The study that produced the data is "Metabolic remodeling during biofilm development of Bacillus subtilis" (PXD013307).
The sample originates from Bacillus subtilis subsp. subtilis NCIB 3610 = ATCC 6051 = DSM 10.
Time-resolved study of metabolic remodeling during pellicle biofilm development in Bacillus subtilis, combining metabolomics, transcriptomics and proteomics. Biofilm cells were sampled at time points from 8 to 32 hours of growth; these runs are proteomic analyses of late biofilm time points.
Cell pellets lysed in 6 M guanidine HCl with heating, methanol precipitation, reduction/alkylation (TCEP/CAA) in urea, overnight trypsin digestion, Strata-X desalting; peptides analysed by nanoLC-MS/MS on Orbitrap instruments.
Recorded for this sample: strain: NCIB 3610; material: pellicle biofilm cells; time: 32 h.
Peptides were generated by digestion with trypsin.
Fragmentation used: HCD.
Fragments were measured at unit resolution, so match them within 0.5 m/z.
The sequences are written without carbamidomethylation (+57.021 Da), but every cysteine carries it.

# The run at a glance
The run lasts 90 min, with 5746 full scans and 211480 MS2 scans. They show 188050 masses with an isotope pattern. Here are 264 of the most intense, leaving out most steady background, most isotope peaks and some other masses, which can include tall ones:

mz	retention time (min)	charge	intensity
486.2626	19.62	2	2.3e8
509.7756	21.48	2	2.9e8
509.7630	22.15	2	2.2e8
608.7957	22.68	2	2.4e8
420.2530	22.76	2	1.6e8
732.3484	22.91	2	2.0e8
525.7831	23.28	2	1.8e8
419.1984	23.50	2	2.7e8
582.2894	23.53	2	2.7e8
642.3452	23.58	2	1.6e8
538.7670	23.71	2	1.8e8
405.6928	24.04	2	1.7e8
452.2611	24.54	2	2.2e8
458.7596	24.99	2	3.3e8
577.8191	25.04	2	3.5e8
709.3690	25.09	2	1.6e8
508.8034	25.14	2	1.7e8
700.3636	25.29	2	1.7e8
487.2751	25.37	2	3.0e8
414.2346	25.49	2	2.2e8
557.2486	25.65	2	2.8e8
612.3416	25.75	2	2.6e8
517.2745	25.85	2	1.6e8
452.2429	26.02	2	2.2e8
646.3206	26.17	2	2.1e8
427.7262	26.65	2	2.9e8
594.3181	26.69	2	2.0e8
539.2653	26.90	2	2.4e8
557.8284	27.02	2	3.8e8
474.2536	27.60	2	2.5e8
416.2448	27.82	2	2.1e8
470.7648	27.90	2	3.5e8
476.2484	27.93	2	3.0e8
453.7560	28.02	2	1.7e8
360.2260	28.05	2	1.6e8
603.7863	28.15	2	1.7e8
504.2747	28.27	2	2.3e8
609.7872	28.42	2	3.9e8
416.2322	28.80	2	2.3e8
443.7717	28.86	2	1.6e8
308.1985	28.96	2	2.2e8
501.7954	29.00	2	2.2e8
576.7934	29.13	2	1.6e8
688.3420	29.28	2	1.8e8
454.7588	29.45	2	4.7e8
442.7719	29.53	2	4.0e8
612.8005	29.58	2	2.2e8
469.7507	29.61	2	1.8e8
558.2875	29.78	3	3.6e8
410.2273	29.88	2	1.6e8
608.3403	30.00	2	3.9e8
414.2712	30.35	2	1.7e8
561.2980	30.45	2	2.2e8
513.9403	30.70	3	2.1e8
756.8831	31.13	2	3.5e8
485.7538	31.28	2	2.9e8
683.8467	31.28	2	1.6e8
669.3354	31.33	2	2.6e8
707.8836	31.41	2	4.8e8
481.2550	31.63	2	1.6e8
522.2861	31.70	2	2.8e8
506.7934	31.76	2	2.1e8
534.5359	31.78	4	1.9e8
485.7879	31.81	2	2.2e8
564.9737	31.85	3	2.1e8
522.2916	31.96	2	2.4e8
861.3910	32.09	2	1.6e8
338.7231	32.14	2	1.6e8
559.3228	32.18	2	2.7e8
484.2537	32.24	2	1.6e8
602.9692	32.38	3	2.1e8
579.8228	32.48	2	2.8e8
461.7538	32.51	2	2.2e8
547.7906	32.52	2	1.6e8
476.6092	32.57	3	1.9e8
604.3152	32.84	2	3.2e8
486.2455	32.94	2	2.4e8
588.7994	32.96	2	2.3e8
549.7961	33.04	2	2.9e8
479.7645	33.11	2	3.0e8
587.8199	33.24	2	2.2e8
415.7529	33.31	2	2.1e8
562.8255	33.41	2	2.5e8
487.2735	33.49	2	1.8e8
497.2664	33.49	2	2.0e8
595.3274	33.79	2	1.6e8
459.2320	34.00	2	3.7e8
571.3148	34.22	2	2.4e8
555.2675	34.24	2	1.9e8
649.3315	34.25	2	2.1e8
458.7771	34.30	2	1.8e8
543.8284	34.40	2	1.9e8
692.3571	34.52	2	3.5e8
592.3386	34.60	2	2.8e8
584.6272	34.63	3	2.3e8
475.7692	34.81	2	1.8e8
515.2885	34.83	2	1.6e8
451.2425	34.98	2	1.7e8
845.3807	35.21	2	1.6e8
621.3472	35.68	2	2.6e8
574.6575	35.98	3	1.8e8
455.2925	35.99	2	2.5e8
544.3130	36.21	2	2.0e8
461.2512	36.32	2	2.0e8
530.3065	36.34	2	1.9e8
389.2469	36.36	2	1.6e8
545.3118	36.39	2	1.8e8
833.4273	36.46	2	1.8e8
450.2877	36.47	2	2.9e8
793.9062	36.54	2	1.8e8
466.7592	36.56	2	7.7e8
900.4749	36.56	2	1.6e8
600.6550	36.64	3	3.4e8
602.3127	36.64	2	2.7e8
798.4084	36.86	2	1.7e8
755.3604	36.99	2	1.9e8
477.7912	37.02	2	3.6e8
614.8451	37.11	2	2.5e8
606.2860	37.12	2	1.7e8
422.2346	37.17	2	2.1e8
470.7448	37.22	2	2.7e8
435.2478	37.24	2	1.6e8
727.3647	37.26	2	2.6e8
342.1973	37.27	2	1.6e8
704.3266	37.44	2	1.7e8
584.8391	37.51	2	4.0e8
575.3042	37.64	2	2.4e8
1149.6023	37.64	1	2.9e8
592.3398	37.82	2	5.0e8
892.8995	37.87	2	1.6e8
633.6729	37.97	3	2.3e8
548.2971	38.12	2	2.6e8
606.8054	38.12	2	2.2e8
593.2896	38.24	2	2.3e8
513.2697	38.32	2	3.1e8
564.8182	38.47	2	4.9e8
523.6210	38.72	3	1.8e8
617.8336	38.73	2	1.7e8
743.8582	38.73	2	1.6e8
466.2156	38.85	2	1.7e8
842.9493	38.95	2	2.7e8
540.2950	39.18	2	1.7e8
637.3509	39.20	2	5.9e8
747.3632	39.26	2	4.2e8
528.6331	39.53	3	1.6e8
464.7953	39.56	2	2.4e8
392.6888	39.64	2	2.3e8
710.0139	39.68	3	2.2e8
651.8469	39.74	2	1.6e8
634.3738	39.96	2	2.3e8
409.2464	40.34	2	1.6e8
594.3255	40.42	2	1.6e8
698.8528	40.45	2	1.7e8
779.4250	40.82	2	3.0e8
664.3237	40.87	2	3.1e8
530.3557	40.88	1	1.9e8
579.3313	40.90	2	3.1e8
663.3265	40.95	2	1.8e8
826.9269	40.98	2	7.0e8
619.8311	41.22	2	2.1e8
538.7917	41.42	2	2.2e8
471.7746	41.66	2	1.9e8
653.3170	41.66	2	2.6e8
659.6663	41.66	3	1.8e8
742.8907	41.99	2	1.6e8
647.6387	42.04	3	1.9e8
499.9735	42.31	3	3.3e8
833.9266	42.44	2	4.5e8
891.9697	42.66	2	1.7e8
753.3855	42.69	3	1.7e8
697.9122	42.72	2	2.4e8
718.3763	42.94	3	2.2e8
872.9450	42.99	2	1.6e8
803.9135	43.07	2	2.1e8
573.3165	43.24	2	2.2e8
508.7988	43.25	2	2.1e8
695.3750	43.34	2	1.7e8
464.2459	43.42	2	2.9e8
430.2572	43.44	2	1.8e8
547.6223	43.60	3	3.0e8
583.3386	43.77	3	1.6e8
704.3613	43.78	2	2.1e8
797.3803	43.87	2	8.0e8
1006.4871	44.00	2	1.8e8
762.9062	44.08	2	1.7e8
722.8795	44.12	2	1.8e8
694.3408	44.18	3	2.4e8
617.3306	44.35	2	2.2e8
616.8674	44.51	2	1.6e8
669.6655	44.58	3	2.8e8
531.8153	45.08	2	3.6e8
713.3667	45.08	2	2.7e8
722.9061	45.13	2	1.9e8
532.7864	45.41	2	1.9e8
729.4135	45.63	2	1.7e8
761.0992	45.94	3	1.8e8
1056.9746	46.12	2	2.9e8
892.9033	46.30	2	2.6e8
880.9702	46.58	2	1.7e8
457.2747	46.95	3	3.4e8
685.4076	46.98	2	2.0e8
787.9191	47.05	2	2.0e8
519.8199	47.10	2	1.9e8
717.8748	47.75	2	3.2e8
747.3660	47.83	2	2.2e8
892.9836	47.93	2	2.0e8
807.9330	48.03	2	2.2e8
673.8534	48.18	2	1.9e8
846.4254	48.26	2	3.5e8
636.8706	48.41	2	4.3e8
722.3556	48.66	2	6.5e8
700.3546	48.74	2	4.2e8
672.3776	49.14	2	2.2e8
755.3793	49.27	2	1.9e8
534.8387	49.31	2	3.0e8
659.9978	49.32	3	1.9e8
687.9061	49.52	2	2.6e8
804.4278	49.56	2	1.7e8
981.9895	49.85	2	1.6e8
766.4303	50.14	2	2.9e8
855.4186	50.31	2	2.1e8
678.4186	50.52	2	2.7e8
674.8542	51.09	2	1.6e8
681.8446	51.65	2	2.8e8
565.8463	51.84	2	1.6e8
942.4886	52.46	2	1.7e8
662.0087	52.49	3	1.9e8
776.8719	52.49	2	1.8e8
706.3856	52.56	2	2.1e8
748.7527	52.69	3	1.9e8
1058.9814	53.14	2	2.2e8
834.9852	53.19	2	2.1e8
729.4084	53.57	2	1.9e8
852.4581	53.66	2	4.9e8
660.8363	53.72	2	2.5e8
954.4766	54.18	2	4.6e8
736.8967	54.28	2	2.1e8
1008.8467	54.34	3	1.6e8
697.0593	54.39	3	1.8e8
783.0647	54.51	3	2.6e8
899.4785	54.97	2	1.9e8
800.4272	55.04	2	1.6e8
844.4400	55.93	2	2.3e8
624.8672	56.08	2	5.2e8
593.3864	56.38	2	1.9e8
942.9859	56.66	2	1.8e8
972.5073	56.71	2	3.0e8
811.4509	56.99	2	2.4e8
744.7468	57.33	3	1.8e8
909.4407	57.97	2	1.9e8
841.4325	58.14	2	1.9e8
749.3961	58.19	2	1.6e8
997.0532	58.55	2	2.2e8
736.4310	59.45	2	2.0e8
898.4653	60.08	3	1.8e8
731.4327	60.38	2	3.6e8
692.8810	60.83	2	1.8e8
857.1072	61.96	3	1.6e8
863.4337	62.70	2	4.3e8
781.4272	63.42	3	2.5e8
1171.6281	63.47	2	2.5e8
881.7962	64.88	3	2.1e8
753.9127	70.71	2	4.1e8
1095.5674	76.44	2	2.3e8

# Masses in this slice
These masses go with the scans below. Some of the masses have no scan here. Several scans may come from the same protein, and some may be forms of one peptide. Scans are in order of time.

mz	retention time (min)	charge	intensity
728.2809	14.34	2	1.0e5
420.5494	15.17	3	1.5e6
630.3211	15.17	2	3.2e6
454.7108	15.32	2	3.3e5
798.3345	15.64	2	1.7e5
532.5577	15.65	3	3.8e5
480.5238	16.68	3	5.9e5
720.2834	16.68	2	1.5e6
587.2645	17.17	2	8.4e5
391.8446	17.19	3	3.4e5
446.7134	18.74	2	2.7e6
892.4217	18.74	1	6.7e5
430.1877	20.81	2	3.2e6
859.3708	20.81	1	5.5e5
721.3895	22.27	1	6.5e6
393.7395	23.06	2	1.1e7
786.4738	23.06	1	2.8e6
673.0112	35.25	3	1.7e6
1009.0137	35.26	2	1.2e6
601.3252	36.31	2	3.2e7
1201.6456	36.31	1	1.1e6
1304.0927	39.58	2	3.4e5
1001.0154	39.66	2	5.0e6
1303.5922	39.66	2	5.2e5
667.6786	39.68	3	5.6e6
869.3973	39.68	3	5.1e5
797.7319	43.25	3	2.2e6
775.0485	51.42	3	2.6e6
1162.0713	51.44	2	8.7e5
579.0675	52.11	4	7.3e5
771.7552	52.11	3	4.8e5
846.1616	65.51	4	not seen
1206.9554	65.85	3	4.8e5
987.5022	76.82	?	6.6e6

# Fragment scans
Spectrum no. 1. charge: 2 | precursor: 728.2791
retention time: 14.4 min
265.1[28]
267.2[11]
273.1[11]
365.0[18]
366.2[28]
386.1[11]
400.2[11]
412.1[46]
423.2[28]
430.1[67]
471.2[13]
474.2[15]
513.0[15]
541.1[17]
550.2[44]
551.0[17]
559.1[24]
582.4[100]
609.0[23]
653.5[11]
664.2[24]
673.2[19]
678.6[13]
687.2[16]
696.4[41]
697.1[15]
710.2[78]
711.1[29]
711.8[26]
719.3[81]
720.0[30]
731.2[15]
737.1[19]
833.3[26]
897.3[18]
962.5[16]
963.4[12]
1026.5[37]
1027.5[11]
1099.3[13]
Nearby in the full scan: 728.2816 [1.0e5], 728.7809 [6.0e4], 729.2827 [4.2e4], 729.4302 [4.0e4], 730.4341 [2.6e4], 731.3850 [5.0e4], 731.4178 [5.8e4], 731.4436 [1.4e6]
Proposed sequence: EYHECQADM[Oxidation]EK
Match probability: 99%
Peak labels: 265.1 -> a2; 412.1 -> b3-18; 423.2 -> y3; 430.1 -> b3; 541.1 -> b4-18; 559.1 -> b4; 582.4 -> y9^2+; 609.0 -> y5; 737.1 -> y6; 897.3 -> y7; 1026.5 -> y8; 1027.5 -> y8 isotope

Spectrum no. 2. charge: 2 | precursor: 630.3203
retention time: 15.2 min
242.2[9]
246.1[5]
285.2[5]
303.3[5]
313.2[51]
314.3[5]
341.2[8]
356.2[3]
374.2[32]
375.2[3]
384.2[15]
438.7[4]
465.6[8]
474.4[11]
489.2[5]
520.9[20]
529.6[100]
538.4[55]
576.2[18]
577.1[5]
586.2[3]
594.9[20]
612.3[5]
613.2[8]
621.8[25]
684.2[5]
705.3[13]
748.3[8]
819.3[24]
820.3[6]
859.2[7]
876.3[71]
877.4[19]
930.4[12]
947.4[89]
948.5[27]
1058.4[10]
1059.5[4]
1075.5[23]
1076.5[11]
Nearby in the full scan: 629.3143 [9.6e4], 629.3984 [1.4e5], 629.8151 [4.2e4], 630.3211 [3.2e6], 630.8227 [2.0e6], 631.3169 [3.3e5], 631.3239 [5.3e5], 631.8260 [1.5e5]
Proposed sequence: ALQAGNESDARK
Match probability: 99%
Peak labels: 303.3 -> y2; 313.2 -> b3; 374.2 -> y3; 375.2 -> y3 isotope; 384.2 -> b4; 438.7 -> y8^2+; 474.4 -> y9^2+; 489.2 -> y4; 538.4 -> y10^2+; 576.2 -> y5; 577.1 -> y5 isotope; 594.9 -> y11^2+; 684.2 -> b7; 705.3 -> y6; 819.3 -> y7; 820.3 -> y7 isotope; 859.2 -> y8-17; 876.3 -> y8; 877.4 -> y8 isotope; 930.4 -> y9-17; 947.4 -> y9; 948.5 -> y9 isotope; 1058.4 -> y10-17; 1059.5 -> y10-17 isotope; 1075.5 -> y10; 1076.5 -> y10 isotope

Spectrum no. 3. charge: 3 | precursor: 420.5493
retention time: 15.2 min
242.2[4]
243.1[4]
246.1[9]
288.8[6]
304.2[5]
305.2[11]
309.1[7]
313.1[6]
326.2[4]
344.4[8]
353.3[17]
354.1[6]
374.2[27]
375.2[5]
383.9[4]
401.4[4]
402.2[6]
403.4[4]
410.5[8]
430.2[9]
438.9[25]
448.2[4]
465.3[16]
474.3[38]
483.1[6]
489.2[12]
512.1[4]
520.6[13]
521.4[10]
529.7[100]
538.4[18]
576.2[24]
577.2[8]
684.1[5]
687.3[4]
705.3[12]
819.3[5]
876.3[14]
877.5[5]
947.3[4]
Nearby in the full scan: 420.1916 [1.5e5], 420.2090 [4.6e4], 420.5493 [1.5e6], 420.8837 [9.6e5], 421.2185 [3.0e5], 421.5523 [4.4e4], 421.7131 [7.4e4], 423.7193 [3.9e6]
Same neutral mass as scan 2, in a different charge state and at about the same time. Shared peaks include that scan's y5, y6, y7, y8, y8^2+, y9, y9^2+ and y10^2+.
Proposed sequence: ALQAGNESDARK
Match probability: 99%
Peak labels: 288.8 -> y5^2+; 313.1 -> b3; 344.4 -> y6-18^2+; 353.3 -> y6^2+; 374.2 -> y3; 375.2 -> y3 isotope; 410.5 -> y7^2+; 430.2 -> y8-17^2+ or y8-18^2+; 438.9 -> y8^2+; 465.3 -> y9-18^2+; 474.3 -> y9^2+; 489.2 -> y4; 529.7 -> y10-18^2+ or y10-17^2+; 538.4 -> y10^2+; 576.2 -> y5; 577.2 -> y5 isotope; 684.1 -> b7; 687.3 -> y6-18; 705.3 -> y6; 819.3 -> y7; 876.3 -> y8; 947.3 -> y9

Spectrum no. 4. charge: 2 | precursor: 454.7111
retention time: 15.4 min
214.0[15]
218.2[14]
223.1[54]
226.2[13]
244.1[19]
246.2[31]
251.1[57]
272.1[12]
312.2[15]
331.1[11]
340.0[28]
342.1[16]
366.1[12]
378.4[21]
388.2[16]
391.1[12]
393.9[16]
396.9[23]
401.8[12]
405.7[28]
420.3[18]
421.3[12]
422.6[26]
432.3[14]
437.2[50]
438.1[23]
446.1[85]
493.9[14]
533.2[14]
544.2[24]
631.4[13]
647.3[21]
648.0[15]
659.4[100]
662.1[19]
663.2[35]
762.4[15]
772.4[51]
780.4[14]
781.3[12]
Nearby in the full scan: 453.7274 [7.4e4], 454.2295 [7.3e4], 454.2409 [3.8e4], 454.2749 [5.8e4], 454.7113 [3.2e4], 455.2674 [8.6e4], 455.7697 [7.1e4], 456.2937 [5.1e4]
Proposed sequence: NM[Oxidation]NSDLAK
Match probability: 90%
Peak labels: 218.2 -> y2; 244.1 -> b2-18; 331.1 -> y3; 533.2 -> y5; 647.3 -> y6; 762.4 -> b7

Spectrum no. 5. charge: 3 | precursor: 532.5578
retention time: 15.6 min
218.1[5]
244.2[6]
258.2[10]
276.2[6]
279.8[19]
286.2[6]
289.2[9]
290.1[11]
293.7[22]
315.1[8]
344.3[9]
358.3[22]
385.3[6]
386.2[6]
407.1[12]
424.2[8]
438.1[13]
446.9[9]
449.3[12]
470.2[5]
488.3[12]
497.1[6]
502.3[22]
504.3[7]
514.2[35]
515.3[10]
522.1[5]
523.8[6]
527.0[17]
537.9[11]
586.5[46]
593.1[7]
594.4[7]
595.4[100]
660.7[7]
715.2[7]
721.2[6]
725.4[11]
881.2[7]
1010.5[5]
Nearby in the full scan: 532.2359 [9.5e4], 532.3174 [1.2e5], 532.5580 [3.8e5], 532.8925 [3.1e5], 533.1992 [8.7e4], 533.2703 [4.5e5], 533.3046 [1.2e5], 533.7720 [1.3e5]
Proposed sequence: REYHECQADMEK
Match probability: 99%
Peak labels: 258.2 -> a2 or y2-18; 276.2 -> y2; 286.2 -> b2; 293.7 -> b4^2+; 358.3 -> b5^2+; 407.1 -> y3; 438.1 -> b6^2+; 449.3 -> b3; 502.3 -> b7^2+; 504.3 -> y4-18; 522.1 -> y4; 527.0 -> p-18^3+; 537.9 -> b8^2+; 586.5 -> b4 or b9-18^2+; 595.4 -> b9^2+; 660.7 -> b10^2+; 715.2 -> b5; 721.2 -> y6; 725.4 -> b11^2+; 881.2 -> y7; 1010.5 -> y8

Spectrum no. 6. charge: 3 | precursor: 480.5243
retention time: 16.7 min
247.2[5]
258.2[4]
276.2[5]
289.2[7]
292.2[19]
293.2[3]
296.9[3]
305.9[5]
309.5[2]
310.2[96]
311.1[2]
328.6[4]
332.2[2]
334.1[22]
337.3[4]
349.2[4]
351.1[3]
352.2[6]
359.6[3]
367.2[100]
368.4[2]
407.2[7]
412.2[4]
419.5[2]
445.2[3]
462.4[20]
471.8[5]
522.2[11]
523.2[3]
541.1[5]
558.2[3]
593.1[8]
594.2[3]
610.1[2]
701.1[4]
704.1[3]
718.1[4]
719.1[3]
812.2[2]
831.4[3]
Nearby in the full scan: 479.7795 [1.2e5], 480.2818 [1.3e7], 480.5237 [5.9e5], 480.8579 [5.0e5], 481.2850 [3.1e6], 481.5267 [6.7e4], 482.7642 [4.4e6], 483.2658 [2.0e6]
Against scan 5, this peptide measures about 156.10 Da lighter. Recurring here: that scan's y2, y3 and y4.
Proposed sequence: EYHECQADMEK
Match probability: 90%
Peak labels: 258.2 -> y2-18; 276.2 -> y2; 407.2 -> y3; 412.2 -> b3-18; 522.2 -> y4; 523.2 -> y4 isotope; 593.1 -> y5; 594.2 -> y5 isotope

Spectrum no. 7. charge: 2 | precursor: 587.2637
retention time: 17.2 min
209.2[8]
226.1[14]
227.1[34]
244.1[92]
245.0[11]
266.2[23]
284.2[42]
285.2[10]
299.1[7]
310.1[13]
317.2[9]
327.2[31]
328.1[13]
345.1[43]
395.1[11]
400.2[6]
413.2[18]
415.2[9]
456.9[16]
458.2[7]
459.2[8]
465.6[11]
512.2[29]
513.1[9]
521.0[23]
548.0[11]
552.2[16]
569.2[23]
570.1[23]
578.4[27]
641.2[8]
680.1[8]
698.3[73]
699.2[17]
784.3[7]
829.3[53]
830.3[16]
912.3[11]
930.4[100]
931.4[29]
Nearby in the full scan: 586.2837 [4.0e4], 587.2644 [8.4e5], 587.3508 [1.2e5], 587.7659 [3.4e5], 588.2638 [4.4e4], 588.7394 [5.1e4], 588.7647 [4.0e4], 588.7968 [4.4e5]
Proposed sequence: DQTMGEVEHK
Match probability: 99%
Peak labels: 226.1 -> b2-18; 227.1 -> b2-17; 244.1 -> b2; 266.2 -> y2-18; 284.2 -> y2; 317.2 -> a3; 327.2 -> b3-18; 345.1 -> b3; 395.1 -> y3-18; 413.2 -> y3; 415.2 -> y7^2+; 458.2 -> b4-18; 459.2 -> b4-17; 465.6 -> y8^2+; 512.2 -> y4; 513.1 -> y4 isotope; 578.4 -> p-18^2+; 641.2 -> y5; 698.3 -> y6; 699.2 -> y6 isotope; 829.3 -> y7; 830.3 -> y7 isotope; 930.4 -> y8; 931.4 -> y8 isotope

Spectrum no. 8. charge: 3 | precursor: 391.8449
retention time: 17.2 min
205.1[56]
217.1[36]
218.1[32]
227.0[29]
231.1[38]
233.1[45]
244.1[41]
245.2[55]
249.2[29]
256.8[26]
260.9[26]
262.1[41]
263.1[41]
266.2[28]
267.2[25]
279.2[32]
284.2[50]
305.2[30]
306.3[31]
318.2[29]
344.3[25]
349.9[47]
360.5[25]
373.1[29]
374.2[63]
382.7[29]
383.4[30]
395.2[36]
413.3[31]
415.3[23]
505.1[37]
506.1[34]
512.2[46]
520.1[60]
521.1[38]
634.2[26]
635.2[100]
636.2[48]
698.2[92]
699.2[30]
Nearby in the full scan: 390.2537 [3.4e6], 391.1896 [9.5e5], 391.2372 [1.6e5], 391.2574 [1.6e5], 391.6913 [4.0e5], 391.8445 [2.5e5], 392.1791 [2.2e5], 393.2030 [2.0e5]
The same neutral mass as scan 7, in a different charge state and at about the same time. The peaks in common include that scan's b2, y2, y3, y4, y6 and y7^2+.
Proposed sequence: DQTMGEVEHK
Match probability: 99%
Peak labels: 227.0 -> b2-17; 244.1 -> b2; 256.8 -> y4^2+; 266.2 -> y2-18; 284.2 -> y2; 349.9 -> y6^2+; 413.3 -> y3; 415.3 -> y7^2+; 512.2 -> y4; 698.2 -> y6; 699.2 -> y6 isotope

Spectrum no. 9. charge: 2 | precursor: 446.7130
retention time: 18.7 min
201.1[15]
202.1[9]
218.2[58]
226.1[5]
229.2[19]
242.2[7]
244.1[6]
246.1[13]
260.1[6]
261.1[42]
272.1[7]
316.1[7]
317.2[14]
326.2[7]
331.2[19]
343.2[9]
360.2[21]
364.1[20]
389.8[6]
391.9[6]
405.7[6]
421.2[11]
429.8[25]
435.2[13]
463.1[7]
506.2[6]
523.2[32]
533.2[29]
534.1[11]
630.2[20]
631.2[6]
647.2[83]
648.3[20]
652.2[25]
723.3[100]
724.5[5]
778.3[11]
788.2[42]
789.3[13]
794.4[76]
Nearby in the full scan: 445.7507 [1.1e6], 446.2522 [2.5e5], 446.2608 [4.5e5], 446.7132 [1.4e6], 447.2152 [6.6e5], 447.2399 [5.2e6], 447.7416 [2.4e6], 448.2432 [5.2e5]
Relative to scan 4, the neutral mass is about 16.00 Da lighter. The peaks in common include that scan's y2, y3, y5 and y6.
Proposed sequence: NMNSDLAK
Match probability: 99%
Peak labels: 201.1 -> y2-17; 218.2 -> y2; 229.2 -> b2-17; 246.1 -> b2; 331.2 -> y3; 343.2 -> b3-17; 360.2 -> b3; 389.8 -> y7^2+; 533.2 -> y5; 534.1 -> y5 isotope; 647.2 -> y6; 648.3 -> y6 isotope; 778.3 -> y7

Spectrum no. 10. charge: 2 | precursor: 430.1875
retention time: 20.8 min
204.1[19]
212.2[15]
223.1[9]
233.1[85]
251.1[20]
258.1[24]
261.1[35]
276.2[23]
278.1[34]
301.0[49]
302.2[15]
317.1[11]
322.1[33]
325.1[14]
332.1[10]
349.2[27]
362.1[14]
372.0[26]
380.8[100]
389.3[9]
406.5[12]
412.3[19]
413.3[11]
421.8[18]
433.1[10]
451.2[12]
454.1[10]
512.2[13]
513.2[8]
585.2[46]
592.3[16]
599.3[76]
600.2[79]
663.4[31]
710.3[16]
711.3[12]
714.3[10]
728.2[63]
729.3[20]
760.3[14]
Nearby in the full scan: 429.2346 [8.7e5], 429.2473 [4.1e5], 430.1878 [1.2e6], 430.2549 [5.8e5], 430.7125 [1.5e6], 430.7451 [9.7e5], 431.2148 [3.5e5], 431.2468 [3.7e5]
Proposed sequence: MESYAMK
Match probability: 99%
Peak labels: 233.1 -> a2; 261.1 -> b2; 278.1 -> y2; 332.1 -> y3-17; 349.2 -> y3; 512.2 -> y4; 599.3 -> y5; 710.3 -> y6-18; 728.2 -> y6; 729.3 -> y6 isotope

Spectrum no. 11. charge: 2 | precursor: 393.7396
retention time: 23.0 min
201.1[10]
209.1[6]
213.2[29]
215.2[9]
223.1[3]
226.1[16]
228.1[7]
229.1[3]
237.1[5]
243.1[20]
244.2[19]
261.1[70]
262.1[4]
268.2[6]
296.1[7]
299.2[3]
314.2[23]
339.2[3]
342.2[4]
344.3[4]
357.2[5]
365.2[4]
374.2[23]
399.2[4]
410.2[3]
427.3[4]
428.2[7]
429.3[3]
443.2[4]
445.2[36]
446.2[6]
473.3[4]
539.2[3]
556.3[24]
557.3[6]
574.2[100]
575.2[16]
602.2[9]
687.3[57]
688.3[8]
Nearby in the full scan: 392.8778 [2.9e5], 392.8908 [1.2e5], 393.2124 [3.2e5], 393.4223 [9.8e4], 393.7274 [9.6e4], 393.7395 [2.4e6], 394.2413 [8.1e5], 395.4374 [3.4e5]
Proposed sequence: VLEAINK
Match probability: 90%
Peak labels: 213.2 -> b2; 223.1 -> y4^2+; 243.1 -> y2-18; 261.1 -> y2; 314.2 -> a3; 342.2 -> b3; 344.3 -> y6^2+; 357.2 -> y3-17; 374.2 -> y3; 427.3 -> y4-18; 428.2 -> y4-17; 445.2 -> y4; 446.2 -> y4 isotope; 556.3 -> y5-18; 574.2 -> y5; 575.2 -> y5 isotope; 687.3 -> y6; 688.3 -> y6 isotope

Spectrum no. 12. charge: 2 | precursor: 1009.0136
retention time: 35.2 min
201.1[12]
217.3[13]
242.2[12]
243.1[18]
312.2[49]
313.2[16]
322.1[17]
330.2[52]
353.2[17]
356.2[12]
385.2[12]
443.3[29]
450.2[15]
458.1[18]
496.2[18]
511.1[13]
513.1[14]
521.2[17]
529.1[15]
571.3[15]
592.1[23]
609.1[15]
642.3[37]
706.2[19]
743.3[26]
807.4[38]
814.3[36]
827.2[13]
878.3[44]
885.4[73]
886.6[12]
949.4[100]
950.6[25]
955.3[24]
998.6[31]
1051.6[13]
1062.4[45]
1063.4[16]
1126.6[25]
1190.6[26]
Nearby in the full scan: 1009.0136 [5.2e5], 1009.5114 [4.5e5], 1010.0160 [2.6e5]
Proposed sequence: LSELQAANQIAATNAAQM[Oxidation]R
Match probability: 99%
Peak labels: 201.1 -> b2; 312.2 -> b3-18; 322.1 -> y2; 330.2 -> b3; 443.3 -> b4; 450.2 -> y3; 521.2 -> y4; 571.3 -> b5; 592.1 -> y5; 642.3 -> b6; 706.2 -> y6; 807.4 -> y7; 827.2 -> b8; 878.3 -> y8; 949.4 -> y9; 950.6 -> y9 isotope; 955.3 -> b9; 1051.6 -> b10-17; 1062.4 -> y10; 1063.4 -> y10 isotope; 1190.6 -> y11

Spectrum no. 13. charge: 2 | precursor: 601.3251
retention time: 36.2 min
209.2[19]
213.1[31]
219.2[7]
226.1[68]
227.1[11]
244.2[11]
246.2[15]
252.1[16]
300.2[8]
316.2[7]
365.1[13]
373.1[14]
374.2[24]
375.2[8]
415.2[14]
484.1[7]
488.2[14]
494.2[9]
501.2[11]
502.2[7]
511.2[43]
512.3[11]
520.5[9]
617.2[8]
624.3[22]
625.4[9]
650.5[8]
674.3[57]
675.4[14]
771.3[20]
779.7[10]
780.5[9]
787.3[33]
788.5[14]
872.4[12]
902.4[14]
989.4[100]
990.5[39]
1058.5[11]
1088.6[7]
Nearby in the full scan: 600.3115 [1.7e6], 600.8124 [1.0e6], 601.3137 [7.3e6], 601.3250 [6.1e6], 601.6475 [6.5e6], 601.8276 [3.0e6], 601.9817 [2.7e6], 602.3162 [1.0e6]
Proposed sequence: LVSDIGELEAR
Match probability: 99%
Peak labels: 213.1 -> b2; 246.2 -> y2; 300.2 -> b3; 415.2 -> b4; 488.2 -> y4; 617.2 -> y5; 674.3 -> y6; 675.4 -> y6 isotope; 787.3 -> y7; 788.5 -> y7 isotope; 902.4 -> y8; 989.4 -> y9; 990.5 -> y9 isotope; 1088.6 -> y10

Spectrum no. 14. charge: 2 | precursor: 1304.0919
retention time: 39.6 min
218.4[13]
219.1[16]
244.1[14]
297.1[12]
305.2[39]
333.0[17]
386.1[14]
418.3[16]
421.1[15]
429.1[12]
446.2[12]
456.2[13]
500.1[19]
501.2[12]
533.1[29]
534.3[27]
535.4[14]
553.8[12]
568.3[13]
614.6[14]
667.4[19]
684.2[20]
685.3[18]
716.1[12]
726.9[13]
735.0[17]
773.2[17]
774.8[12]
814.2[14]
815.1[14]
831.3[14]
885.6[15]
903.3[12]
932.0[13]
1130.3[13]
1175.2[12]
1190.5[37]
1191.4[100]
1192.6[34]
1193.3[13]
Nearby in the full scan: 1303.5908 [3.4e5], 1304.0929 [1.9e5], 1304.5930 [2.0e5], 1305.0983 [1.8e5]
Proposed sequence: ALDQANAM[Oxidation]AELNSAPQDDMADLSAK picked at isotope +1
Match probability: 55%
Close rivals: ALDQ[Deamidated]ANAM[Oxidation]AELNSAPQDDMADLSAK - 30%; other - 15%
Peak labels for the first candidate: 305.2 -> y3; 418.3 -> y4; 533.1 -> y5; 667.4 -> b7-17; 684.2 -> b7; 814.2 -> b8-17; 831.3 -> b8; 1190.5 -> y11

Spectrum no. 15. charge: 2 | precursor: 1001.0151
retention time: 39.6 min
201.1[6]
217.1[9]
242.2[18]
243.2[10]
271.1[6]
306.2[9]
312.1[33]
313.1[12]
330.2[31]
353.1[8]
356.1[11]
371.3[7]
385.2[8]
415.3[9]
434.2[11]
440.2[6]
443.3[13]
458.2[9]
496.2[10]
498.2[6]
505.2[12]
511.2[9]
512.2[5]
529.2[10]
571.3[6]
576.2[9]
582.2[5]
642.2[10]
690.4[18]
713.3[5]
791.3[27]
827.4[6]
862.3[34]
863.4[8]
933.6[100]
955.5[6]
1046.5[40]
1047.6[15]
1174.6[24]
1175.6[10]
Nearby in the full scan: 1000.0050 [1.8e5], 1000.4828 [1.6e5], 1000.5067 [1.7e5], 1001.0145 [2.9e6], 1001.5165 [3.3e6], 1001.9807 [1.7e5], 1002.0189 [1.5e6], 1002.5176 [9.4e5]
Compared with scan 12, this peptide measures about 16.00 Da lighter. The peaks in common include that scan's b2, b3, b4, b5, b6, b8 and b9. Shifted by that mass: scan 12's y2 to 306.2, y3 to 434.2, y4 to 505.2, y5 to 576.2, y6 to 690.4.
Proposed sequence: LSELQAANQIAATNAAQMR
Match probability: 99%
Peak labels: 201.1 -> b2; 306.2 -> y2; 312.1 -> b3-18; 330.2 -> b3; 415.3 -> a4; 434.2 -> y3; 443.3 -> b4; 458.2 -> y9-18^2+; 505.2 -> y4; 571.3 -> b5; 576.2 -> y5; 642.2 -> b6; 690.4 -> y6; 713.3 -> b7; 791.3 -> y7; 827.4 -> b8; 862.3 -> y8; 863.4 -> y8 isotope; 933.6 -> y9; 955.5 -> b9; 1046.5 -> y10; 1047.6 -> y10 isotope; 1174.6 -> y11; 1175.6 -> y11 isotope

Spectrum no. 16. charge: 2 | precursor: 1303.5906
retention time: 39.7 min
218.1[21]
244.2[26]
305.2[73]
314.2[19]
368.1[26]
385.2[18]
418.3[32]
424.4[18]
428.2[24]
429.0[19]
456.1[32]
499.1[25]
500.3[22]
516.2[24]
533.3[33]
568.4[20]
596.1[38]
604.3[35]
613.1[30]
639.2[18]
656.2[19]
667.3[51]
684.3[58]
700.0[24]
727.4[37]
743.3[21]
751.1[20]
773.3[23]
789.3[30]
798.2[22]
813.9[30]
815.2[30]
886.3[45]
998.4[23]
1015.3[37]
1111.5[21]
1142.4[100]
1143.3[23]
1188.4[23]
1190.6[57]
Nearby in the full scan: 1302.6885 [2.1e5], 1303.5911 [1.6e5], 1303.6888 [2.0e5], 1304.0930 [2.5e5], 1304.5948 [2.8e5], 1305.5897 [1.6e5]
Proposed sequence: ALDQANAMAELNSAPQDDM[Oxidation]ADLSAK
Match probability: 98%
Peak labels: 218.1 -> y2; 305.2 -> y3; 418.3 -> y4; 428.2 -> b4; 499.1 -> b5; 516.2 -> y5-17; 533.3 -> y5; 596.1 -> b6-17; 604.3 -> y6; 613.1 -> b6; 639.2 -> y12^2+; 656.2 -> a7; 667.3 -> b7-17; 684.3 -> b7; 751.1 -> y7; 798.2 -> b8-17; 815.2 -> b8; 886.3 -> b9; 998.4 -> b10-17; 1015.3 -> b10; 1111.5 -> b11-17; 1188.4 -> y11-18

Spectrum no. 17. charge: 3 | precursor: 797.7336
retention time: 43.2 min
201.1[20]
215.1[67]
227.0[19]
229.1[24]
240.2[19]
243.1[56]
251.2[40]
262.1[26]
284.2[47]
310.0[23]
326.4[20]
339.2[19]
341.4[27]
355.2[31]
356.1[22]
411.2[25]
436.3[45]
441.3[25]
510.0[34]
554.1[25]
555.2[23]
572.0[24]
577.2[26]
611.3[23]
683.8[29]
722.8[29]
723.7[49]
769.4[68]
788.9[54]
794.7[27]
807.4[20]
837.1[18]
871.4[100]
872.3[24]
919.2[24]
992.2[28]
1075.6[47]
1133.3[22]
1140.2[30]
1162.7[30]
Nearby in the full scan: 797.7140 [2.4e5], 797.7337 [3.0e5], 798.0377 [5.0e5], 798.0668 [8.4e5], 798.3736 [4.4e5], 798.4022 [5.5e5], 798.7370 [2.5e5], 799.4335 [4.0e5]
Proposed sequence: unidentified

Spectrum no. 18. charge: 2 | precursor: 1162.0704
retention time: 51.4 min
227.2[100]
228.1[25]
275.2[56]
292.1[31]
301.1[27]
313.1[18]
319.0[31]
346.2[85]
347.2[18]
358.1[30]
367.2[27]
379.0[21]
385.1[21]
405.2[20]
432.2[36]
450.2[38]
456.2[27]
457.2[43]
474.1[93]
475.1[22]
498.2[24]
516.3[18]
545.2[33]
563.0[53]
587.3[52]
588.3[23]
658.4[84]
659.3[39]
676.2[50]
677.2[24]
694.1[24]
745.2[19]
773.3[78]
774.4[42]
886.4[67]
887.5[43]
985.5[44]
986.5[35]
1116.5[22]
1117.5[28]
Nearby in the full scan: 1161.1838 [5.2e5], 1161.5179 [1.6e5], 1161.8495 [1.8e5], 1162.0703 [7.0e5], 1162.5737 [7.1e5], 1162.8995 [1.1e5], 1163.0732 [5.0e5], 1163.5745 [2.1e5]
Proposed sequence: IIMCSAMGQQSMVIDAIQAGAK
Match probability: 99%
Peak labels: 227.2 -> b2; 275.2 -> y3; 346.2 -> y4; 358.1 -> b3; 456.2 -> y5-18; 474.1 -> y5; 475.1 -> y5 isotope; 587.3 -> y6; 588.3 -> y6 isotope; 658.4 -> y7; 659.3 -> y7 isotope; 676.2 -> b6; 677.2 -> b6 isotope; 773.3 -> y8; 774.4 -> y8 isotope; 886.4 -> y9; 887.5 -> y9 isotope; 985.5 -> y10; 986.5 -> y10 isotope; 1116.5 -> y11

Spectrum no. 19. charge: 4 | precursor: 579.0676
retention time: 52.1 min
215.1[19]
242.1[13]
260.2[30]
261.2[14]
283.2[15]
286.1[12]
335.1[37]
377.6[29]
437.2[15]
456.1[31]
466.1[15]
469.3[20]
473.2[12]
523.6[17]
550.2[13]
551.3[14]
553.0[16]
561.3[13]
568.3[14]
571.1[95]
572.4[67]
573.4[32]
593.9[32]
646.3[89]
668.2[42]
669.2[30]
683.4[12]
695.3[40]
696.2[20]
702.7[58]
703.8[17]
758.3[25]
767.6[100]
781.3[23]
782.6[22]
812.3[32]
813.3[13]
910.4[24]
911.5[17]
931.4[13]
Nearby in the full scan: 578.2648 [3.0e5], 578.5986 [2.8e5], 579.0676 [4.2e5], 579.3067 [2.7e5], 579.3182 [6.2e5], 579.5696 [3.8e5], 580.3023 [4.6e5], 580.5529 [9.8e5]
Proposed sequence: IREGDPLEIFVDRDGEVILK
Match probability: 90%
Peak labels: 242.1 -> a2; 286.1 -> b5^2+; 335.1 -> b6^2+; 456.1 -> b4; 571.1 -> b5; 646.3 -> y11^2+; 668.2 -> b6; 702.7 -> y12^2+; 781.3 -> b7; 910.4 -> b8; 911.5 -> b8 isotope

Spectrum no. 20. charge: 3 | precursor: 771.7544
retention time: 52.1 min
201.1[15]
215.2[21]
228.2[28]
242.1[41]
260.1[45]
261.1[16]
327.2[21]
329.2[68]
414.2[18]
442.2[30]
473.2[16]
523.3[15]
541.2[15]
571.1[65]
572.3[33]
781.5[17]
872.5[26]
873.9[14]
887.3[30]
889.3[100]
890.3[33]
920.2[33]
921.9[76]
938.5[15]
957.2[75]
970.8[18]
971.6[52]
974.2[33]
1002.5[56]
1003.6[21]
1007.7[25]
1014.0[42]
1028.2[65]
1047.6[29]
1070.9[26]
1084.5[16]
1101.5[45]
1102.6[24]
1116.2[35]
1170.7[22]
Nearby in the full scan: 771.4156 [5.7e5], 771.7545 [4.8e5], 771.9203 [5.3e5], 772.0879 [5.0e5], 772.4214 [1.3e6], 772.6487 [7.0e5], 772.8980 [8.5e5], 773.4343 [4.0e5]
Proposed sequence: IREGDPLEIFVDRDGEVILK
Match probability: 90%
Peak labels: 242.1 -> a2 or y2-18; 260.1 -> y2; 571.1 -> b5; 781.5 -> b7; 872.5 -> y15^2+; 921.9 -> b16^2+; 970.8 -> b17^2+; 1084.5 -> b19^2+; 1170.7 -> b10

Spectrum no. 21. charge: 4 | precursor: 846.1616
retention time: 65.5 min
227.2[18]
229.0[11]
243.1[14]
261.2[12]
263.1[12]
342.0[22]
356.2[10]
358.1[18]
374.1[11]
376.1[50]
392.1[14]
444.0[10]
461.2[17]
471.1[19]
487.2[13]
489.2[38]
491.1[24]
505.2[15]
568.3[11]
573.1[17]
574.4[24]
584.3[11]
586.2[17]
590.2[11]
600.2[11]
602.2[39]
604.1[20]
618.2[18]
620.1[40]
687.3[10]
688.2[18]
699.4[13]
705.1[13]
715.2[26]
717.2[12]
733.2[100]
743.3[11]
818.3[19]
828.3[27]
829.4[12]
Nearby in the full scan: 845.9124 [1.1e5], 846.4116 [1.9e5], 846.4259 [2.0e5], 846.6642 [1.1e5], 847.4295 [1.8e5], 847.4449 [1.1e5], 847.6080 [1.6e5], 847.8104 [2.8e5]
Proposed sequence: none found

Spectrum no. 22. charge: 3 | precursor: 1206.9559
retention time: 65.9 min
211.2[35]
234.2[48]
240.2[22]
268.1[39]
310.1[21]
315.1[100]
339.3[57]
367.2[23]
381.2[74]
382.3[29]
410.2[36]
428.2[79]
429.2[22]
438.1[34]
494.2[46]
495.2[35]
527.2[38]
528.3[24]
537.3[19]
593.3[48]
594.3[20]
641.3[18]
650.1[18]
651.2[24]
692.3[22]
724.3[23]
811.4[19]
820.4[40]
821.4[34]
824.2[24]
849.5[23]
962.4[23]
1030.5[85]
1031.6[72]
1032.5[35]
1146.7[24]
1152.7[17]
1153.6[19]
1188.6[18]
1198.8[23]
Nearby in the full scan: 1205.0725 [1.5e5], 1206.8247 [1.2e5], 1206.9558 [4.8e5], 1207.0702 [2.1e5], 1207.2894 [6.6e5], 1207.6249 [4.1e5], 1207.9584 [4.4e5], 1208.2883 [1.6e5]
Proposed sequence: SVQLVNGIDEDMNSYTVGPIVANGDPIGAVVIFSK
Match probability: 90%
Peak labels: 234.2 -> y2; 315.1 -> b3; 381.2 -> y3; 410.2 -> b4-18; 428.2 -> b4; 429.2 -> b4 isotope; 494.2 -> y4; 527.2 -> b5; 593.3 -> y5; 594.3 -> y5 isotope; 641.3 -> b6; 692.3 -> y6; 811.4 -> b8; 820.4 -> y8; 849.5 -> y17^2+; 962.4 -> b18^2+; 1030.5 -> y10; 1153.6 -> b11-17

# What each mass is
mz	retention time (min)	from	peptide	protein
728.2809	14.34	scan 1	EYHECQADM[Oxidation]EK	ydjF
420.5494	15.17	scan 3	ALQAGNESDARK	ydjF
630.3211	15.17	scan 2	ALQAGNESDARK	ydjF
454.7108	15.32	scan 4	NM[Oxidation]NSDLAK	ydjF
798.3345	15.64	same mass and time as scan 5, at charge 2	REYHECQADMEK	ydjF
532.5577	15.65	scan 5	REYHECQADMEK	ydjF
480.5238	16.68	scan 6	EYHECQADMEK	ydjF
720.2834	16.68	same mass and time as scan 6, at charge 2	EYHECQADMEK	ydjF
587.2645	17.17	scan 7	DQTMGEVEHK	spoVT
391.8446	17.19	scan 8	DQTMGEVEHK	spoVT
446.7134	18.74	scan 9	NMNSDLAK	ydjF
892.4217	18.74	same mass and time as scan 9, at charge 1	NMNSDLAK	ydjF
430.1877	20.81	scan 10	MESYAMK	ydjF
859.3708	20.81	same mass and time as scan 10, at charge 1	MESYAMK	ydjF
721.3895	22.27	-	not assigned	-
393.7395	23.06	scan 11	VLEAINK	cheY
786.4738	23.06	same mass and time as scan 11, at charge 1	VLEAINK	cheY
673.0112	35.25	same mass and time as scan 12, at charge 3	LSELQAANQIAATNAAQM[Oxidation]R	ydjF
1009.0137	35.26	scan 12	LSELQAANQIAATNAAQM[Oxidation]R	ydjF
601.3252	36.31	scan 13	LVSDIGELEAR	ydjF
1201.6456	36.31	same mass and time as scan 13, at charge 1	LVSDIGELEAR	ydjF
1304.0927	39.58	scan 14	ALDQANAM[Oxidation]AELNSAPQDDMADLSAK picked at isotope +1 (uncertain)	ydjF
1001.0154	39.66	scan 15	LSELQAANQIAATNAAQMR	ydjF
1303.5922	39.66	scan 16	ALDQANAMAELNSAPQDDM[Oxidation]ADLSAK	ydjF
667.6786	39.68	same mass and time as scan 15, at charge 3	LSELQAANQIAATNAAQMR	ydjF
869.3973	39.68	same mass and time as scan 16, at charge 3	ALDQANAMAELNSAPQDDM[Oxidation]ADLSAK	ydjF
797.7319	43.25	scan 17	not assigned	-
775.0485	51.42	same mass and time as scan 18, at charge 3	IIMCSAMGQQSMVIDAIQAGAK	cheY
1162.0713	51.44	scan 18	IIMCSAMGQQSMVIDAIQAGAK	cheY
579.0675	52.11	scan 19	IREGDPLEIFVDRDGEVILK	spoVT
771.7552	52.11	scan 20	IREGDPLEIFVDRDGEVILK	spoVT
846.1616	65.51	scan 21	not assigned	-
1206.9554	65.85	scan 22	SVQLVNGIDEDMNSYTVGPIVANGDPIGAVVIFSK	spoVT
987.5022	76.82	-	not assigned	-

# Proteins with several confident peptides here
- Scans 1, 2, 3, 4, 5, 6, 9, 10, 12, 13, 14, 15 and 16: 8 peptides of Phage shock protein A homolog (ydjF, P54617). These scans cover residues 35-42, 59-89, 101-119, 125-135 and 179-203 of its 227 residues.
- Scans 7, 8, 19, 20 and 22: 3 peptides of Stage V sporulation protein T (spoVT, P37554). These scans cover residues 28-47 and 119-163 of its 178 residues.
- Scans 11 and 18: 2 peptides of Chemotaxis protein CheY (cheY, P24072). These scans cover residues 78-99 and 111-117 of its 120 residues.